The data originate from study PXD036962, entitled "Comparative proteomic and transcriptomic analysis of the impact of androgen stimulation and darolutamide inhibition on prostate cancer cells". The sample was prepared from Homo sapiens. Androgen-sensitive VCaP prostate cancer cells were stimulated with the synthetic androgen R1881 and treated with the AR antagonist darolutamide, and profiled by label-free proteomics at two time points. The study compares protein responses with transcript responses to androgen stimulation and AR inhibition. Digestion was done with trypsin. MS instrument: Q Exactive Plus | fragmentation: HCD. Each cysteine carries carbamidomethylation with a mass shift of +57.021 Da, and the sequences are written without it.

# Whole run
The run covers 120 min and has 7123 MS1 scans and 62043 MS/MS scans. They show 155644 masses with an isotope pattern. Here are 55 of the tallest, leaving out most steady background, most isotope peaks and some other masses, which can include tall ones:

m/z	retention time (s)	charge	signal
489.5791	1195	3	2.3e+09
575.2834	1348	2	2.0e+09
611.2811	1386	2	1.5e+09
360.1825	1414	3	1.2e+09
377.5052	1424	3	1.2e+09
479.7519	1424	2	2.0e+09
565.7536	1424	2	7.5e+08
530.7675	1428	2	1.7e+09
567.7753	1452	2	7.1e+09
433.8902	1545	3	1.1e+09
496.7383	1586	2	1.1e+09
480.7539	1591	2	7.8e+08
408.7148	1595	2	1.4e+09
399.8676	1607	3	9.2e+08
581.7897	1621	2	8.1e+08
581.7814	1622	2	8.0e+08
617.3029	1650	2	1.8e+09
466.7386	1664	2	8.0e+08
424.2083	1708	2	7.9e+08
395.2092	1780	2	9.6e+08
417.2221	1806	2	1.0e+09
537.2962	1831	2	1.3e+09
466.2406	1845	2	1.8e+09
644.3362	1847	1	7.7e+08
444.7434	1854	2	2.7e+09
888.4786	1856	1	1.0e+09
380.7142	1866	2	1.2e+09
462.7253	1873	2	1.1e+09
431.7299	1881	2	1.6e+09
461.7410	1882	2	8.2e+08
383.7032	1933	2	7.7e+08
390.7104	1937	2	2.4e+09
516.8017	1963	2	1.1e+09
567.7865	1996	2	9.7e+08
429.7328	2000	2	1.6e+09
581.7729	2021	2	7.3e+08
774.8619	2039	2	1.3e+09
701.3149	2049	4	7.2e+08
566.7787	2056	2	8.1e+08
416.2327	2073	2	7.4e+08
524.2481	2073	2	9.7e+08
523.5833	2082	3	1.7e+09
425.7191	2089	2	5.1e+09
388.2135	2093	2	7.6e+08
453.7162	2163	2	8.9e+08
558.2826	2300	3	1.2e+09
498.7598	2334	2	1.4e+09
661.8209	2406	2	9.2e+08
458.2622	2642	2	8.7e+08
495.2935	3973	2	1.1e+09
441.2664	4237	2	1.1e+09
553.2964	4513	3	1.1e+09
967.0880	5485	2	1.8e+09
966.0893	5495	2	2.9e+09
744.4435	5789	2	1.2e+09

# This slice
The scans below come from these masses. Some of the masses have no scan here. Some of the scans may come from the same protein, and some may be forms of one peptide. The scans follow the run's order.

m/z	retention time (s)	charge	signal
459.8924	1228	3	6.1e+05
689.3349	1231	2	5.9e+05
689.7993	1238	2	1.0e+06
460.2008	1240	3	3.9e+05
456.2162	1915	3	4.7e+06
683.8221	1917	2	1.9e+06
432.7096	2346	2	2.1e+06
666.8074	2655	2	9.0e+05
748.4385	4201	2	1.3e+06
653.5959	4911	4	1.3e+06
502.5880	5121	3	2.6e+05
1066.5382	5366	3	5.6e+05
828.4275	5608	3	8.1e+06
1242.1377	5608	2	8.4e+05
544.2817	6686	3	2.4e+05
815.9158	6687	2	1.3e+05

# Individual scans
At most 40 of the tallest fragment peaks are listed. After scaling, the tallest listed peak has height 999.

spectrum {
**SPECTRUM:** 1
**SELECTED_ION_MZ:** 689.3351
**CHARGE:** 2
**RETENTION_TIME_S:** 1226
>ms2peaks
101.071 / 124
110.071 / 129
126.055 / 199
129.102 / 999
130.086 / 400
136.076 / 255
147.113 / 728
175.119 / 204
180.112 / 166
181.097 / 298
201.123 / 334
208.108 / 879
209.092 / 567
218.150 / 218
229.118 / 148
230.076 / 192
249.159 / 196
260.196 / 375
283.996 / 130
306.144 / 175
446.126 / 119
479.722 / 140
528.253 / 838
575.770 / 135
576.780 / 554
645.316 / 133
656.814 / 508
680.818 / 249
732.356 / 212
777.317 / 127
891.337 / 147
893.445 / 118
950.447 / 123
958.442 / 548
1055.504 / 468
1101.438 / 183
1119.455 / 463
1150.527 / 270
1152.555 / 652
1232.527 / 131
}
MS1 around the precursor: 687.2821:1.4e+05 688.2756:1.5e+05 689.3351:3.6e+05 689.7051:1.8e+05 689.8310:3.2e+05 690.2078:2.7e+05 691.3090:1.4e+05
Fragment matches: 101.07 a1 | 129.10 y1-H2O | 130.09 y1-NH3 | 147.11 y1 | 208.11 b2-H2O | 209.09 b2-NH3 | 306.14 b3-NH3 | 479.72 y9^2 | 528.25 y10^2 | 576.78 y11^2 | 645.32 y6 | 680.82 precursor-NH3^2 | 732.36 y7 | 958.44 y9 | 1055.50 y10 | 1152.56 y11
Interpretation: QPPPPESGPEQSK
Confidence: secure, 99%
From: Histone-lysine N-methyltransferase 2A (KMT2A, Q03164)

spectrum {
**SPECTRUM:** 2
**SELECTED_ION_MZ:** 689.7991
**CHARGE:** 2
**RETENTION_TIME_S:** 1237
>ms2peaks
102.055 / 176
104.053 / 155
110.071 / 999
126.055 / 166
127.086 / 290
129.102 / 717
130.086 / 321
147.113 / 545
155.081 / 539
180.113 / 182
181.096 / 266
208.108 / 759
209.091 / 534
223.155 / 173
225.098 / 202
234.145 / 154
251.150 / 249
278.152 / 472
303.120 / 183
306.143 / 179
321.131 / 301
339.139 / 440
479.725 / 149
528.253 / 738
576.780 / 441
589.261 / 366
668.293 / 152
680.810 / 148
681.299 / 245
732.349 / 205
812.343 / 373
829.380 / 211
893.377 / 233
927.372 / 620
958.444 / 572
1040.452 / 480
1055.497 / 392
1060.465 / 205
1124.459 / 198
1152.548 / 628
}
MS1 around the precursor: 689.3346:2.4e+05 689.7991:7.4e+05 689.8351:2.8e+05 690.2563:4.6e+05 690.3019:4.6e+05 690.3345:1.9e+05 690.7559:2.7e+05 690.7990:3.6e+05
Fragment matches: 102.06 immonium E | 104.05 immonium M | 110.07 immonium H | 129.10 y1-H2O | 130.09 y1-NH3 | 147.11 y1 | 278.15 y2 | 321.13 b3-H2O | 339.14 b3 | 589.26 y11^2 | 668.29 y6 | 812.34 y8 | 927.37 y9 | 1040.45 y10
Interpretation: NSHLDGSSSSEMK
Confidence: secure, 99%
From: Histone-lysine N-methyltransferase 2A (KMT2A, Q03164)
Apparently also in the isolation window: QPPPPESGPEQSK/2 at m/z 689.34, with 234.15 y2 | 732.35 y7 | 958.44 y9 | 1055.50 y10 | 1152.55 y11

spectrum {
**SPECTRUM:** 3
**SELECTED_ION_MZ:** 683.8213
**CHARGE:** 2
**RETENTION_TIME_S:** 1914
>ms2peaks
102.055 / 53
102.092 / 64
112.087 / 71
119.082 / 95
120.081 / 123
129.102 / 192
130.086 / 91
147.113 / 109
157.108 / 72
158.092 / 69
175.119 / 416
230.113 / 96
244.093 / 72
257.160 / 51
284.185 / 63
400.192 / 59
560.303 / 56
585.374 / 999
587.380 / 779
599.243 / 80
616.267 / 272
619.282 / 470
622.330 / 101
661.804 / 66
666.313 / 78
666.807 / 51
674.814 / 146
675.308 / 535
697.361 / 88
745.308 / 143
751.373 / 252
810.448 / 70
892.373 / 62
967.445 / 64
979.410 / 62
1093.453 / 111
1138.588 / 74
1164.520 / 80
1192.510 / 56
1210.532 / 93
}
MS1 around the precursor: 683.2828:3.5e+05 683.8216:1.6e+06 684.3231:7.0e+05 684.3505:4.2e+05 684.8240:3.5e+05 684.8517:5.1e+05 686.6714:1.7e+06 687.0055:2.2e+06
Fragment matches: 102.06 immonium E | 112.09 immonium R-NH3 | 120.08 immonium F | 157.11 y1-H2O | 158.09 y1-NH3 | 175.12 y1 | 244.09 int GGE | 257.16 y2-NH3 | 400.19 b4 | 599.24 b6-NH3 | 616.27 b6 | 622.33 y5 | 674.81 precursor-H2O^2 | 675.31 precursor-NH3^2 | 745.31 b7 | 751.37 y6 | 892.37 b8 | 967.45 y8 | 979.41 b9 | 1093.45 b10 | 1164.52 a11 | 1192.51 b11 | 1210.53 y11
Interpretation: RGGETDEFSNVR
Confidence: secure, 99%
From: Acyl-CoA-binding domain-containing protein 5 (ACBD5, Q5T8D3)
Apparently also in the isolation window: TQNDVLHAENVK/2 at m/z 684.35, with 147.11 y1 | 230.11 b2 | 560.30 y5 | 697.36 y6 | 810.45 y7 | 1138.59 y10

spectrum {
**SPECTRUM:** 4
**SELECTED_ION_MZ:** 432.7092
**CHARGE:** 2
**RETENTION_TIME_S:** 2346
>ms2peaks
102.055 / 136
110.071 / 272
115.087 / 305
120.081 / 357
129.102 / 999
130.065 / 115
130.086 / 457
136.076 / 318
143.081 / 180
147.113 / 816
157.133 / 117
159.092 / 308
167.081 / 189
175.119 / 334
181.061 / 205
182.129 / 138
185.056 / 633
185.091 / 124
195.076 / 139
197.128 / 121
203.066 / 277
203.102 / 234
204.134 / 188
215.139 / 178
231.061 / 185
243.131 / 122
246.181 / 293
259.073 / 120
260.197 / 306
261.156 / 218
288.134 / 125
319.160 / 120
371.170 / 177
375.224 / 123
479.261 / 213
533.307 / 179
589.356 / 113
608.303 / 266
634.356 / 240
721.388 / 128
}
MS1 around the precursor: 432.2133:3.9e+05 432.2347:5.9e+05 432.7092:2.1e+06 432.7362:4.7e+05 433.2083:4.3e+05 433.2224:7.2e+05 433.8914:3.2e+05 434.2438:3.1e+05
Fragment matches: 129.10 y1-H2O | 130.09 y1-NH3 | 147.11 y1 | 159.09 immonium W | 203.07 a2 | 231.06 b2 | 246.18 y2 | 533.31 y4 | 634.36 y5
Interpretation: DDTTWVK
Confidence: probable, 90%
From: Microtubule-actin cross-linking factor 1, isoforms 1/2/3/4/5 (MACF1, Q9UPN3)

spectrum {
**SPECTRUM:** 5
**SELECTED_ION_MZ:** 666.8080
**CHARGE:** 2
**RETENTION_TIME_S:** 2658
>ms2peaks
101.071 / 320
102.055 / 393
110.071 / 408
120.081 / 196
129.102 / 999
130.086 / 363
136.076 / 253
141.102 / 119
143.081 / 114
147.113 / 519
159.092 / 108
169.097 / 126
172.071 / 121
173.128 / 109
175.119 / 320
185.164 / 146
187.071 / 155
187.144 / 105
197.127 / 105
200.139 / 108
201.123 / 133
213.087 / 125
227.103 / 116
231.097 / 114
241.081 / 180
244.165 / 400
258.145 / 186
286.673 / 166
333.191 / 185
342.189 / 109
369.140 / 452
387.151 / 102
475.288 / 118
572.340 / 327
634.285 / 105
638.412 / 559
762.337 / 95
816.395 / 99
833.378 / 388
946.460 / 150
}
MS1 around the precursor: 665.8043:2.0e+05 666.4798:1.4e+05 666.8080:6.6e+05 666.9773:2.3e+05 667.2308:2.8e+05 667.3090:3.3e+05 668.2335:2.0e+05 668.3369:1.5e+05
Fragment matches: 101.07 immonium Q | 102.06 a1 | 129.10 y1-H2O | 130.09 y1-NH3 | 147.11 y1 | 159.09 immonium W | 231.10 a2 | 241.08 b2-H2O | 333.19 y2 | 369.14 b3-H2O | 387.15 b3 | 634.29 y5 | 762.34 y6 | 833.38 y7 | 946.46 y8
Interpretation: EEQLAQDDAWK
Confidence: secure, 99%
From: Ubiquitin carboxyl-terminal hydrolase 43 (USP43, Q70EL4)

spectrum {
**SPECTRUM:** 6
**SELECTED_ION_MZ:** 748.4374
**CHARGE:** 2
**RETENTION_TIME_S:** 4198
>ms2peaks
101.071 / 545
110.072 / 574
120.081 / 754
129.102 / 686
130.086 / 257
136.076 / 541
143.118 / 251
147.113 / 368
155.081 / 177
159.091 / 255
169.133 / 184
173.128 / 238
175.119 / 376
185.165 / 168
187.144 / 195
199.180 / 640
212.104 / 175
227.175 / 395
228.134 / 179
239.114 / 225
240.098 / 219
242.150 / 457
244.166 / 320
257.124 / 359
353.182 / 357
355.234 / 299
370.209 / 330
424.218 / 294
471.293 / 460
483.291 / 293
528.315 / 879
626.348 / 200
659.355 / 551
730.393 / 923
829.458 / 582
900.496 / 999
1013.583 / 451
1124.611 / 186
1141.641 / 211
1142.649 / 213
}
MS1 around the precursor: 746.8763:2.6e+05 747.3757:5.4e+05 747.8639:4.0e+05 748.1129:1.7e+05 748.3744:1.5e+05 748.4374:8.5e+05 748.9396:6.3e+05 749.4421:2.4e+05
Fragment matches: 101.07 immonium Q | 129.10 y1-H2O | 130.09 y1-NH3 | 147.11 y1 | 155.08 int GP | 199.18 a2 | 212.10 int PN | 227.18 b2 | 228.13 int NI | 242.15 int LQ | 257.12 int QQ | 355.23 b3 | 370.21 int LQQ | 471.29 y4 | 483.29 b4 | 528.32 y5 | 659.36 y6 | 730.39 y7 | 829.46 y8 | 900.50 y9 | 1013.58 y10 | 1124.61 y11-NH3 | 1141.64 y11 | 1142.65 y11 isotope
Interpretation: ILQQLAVAMGPNIK
Confidence: secure, 99%
From: Cytoskeleton-associated protein 5 (CKAP5, Q14008)

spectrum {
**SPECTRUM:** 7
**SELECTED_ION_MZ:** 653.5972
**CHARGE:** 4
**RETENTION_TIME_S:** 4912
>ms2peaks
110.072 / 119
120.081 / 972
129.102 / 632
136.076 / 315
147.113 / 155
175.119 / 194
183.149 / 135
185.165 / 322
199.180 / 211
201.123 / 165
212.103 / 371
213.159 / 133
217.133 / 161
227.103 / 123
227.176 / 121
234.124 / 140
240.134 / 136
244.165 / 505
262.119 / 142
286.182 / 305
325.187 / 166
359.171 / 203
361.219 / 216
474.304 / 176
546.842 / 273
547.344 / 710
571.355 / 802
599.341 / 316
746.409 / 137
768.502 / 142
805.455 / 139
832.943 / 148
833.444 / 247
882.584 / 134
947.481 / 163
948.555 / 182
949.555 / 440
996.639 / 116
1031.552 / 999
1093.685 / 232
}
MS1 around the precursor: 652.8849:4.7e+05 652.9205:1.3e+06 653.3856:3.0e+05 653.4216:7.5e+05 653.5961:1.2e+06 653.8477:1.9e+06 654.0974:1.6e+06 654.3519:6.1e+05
Fragment matches: 120.08 immonium F | 136.08 immonium Y | 175.12 y1 | 201.12 int IS | 212.10 int NP | 227.10 b2-NH3 | 234.12 int FN-CO | 262.12 int FN | 286.18 y5^2 | 359.17 int NPF | 361.22 y3 | 474.30 y4 | 571.36 y5 | 599.34 b5 | 746.41 b6 | 805.46 y7 | 832.94 y14^2 | 833.44 b7 | 947.48 b8 | 1031.55 y9
Interpretation: KDLELFSNPFNFKPEYAPISVR
Confidence: probable, 90%
From: EPM2A-interacting protein 1 (EPM2AIP1, Q7L775)

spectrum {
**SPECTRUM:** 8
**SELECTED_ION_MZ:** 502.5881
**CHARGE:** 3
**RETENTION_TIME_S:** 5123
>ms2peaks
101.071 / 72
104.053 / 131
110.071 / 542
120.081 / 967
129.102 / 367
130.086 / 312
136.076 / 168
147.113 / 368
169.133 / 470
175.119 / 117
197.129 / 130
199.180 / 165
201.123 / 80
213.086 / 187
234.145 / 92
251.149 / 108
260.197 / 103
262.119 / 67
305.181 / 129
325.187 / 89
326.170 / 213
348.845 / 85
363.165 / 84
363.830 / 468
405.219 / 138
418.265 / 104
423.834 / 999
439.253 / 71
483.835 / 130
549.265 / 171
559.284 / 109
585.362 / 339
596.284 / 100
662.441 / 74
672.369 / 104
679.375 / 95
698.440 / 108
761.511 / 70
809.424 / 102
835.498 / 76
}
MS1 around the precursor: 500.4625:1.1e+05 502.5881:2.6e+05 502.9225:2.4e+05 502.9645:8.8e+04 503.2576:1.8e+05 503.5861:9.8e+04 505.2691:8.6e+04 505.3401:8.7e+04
Fragment matches: 104.05 immonium M | 120.08 immonium F | 129.10 y1-H2O | 130.09 y1-NH3 | 147.11 y1 | 201.12 y4-NH3^2 | 234.15 y2 | 305.18 y3 | 418.27 y4 | 549.27 b5 | 679.38 y6 | 809.42 y7-NH3
Interpretation: KSAFDMFNFLASK
Confidence: secure, 99%
From: Histone-lysine N-methyltransferase 2A (KMT2A, Q03164)

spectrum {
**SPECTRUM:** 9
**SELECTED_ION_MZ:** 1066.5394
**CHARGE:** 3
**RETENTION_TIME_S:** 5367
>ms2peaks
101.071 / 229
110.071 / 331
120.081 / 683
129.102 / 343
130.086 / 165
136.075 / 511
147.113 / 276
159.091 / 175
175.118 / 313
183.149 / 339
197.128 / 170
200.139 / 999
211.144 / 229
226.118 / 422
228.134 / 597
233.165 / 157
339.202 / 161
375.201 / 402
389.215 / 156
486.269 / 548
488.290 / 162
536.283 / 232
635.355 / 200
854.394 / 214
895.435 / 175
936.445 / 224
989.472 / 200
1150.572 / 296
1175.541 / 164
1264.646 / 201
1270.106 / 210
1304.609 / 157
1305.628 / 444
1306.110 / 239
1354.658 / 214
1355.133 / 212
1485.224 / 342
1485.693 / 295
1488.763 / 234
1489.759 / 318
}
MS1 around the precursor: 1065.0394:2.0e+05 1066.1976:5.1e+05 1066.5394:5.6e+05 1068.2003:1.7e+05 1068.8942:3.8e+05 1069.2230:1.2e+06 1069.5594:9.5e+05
Fragment matches: 101.07 immonium Q | 110.07 immonium H | 120.08 immonium F | 129.10 y1-H2O | 130.09 y1-NH3 | 147.11 y1 | 159.09 immonium W | 339.20 int PQL | 375.20 int VFGA | 389.22 y4 | 536.28 y5 | 635.36 y6 | 854.39 b14^2 | 936.45 y8 | 989.47 b9 | 1150.57 y10 | 1175.54 b10 | 1488.76 y13 | 1489.76 y13 isotope
Interpretation: TDVGITHQHWQQFEPQLTLWDVFGANK via the M+2 peak
Confidence: favoured, 70%
Alternatives: TDVGITHQHWQQFEPQ(deam)LTLWDVFGANK via the M+1 peak (outside chance, 20%)
The extra dalton could be deamidation or an isotope peak.
From: Radical S-adenosyl methionine domain-containing protein 1, mitochondrial (RSAD1, Q9HA92)

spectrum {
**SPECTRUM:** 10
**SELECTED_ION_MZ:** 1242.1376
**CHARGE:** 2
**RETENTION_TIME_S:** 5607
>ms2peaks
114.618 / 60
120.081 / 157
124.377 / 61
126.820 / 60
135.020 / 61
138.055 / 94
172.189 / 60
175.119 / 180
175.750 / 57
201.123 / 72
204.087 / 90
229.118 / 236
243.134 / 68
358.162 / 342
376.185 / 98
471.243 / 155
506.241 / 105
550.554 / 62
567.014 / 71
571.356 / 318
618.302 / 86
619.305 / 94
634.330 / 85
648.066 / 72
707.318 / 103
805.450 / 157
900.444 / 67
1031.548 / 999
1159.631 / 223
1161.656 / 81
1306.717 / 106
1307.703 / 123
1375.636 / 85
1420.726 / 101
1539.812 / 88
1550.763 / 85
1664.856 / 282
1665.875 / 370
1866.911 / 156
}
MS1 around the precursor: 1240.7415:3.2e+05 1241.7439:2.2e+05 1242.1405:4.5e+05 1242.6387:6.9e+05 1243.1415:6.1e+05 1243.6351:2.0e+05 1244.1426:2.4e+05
Compared with scan 7, the neutral mass is about 128.10 Da lighter. Recurring here: that scan's y1, y5, y7 and y9. Moved by the same mass: that scan's b5 to 471.24 (b4 here), b6 to 618.30 (b5 here).
Fragment matches: 120.08 immonium F | 175.12 y1 | 201.12 a2 | 229.12 b2 | 243.13 int LE | 358.16 b3 | 471.24 b4 | 506.24 int PFNF | 571.36 y5 | 618.30 b5 | 634.33 int PFNFK | 805.45 y7 | 1031.55 y9 | 1159.63 y10 | 1306.72 y11 | 1664.86 y14
Interpretation: DLELFSNPFNFKPEYAPISVR
Confidence: secure, 99%
From: EPM2A-interacting protein 1 (EPM2AIP1, Q7L775)

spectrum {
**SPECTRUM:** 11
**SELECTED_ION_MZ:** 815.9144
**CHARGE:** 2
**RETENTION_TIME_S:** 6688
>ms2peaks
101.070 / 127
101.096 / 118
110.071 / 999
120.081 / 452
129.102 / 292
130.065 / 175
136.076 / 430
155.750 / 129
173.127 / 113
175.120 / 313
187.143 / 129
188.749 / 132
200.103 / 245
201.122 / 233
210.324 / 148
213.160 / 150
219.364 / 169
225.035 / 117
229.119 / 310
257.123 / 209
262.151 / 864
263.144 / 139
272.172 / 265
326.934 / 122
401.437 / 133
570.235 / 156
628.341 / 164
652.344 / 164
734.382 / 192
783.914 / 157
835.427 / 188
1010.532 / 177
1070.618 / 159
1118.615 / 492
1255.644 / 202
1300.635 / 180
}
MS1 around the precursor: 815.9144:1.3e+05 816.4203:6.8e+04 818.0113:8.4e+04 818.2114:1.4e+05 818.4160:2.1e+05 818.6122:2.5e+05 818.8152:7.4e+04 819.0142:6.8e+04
Fragment matches: 110.07 immonium H | 175.12 y1 | 201.12 a2 | 229.12 b2 | 262.15 y2 | 570.24 b5 | 628.34 y11^2 | 734.38 y6 | 783.91 precursor-CH4SO^2 | 835.43 y7 | 1010.53 b9 | 1118.62 y10
Interpretation: DLM(ox)HGLITLMLDSR
Confidence: probable, 90%
From: Cytoskeleton-associated protein 5 (CKAP5, Q14008)

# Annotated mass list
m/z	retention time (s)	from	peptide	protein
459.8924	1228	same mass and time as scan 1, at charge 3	QPPPPESGPEQSK	KMT2A
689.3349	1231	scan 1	QPPPPESGPEQSK	KMT2A
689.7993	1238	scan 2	NSHLDGSSSSEMK	KMT2A
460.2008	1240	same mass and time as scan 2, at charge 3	NSHLDGSSSSEMK	KMT2A
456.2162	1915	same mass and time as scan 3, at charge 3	RGGETDEFSNVR	ACBD5
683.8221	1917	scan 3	RGGETDEFSNVR	ACBD5
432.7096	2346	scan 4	DDTTWVK	MACF1
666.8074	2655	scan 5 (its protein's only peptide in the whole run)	EEQLAQDDAWK	USP43 (rests on one peptide)
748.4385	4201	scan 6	ILQQLAVAMGPNIK	CKAP5
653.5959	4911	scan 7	KDLELFSNPFNFKPEYAPISVR	EPM2AIP1
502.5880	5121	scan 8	KSAFDMFNFLASK	KMT2A
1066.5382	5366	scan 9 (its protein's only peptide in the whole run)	TDVGITHQHWQQFEPQLTLWDVFGANK via the M+2 peak (uncertain)	RSAD1 (rests on one peptide)
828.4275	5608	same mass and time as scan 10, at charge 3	DLELFSNPFNFKPEYAPISVR	EPM2AIP1
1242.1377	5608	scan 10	DLELFSNPFNFKPEYAPISVR	EPM2AIP1
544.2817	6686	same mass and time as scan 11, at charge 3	DLM(ox)HGLITLMLDSR	CKAP5
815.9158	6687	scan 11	DLM(ox)HGLITLMLDSR	CKAP5

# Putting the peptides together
- Scans 1, 2 and 8: 3 peptides of Histone-lysine N-methyltransferase 2A (KMT2A, Q03164). These scans cover residues 1331-1343, 2277-2289 and 3772-3784 of its 3969 residues.
- Scans 6 and 11: 2 peptides of Cytoskeleton-associated protein 5 (CKAP5, Q14008). These scans cover residues 923-936 and 1641-1654 of its 2032 residues.
- Scans 7 and 10: 2 peptides of EPM2A-interacting protein 1 (EPM2AIP1, Q7L775). These scans cover residues 483-504 of its 607 residues.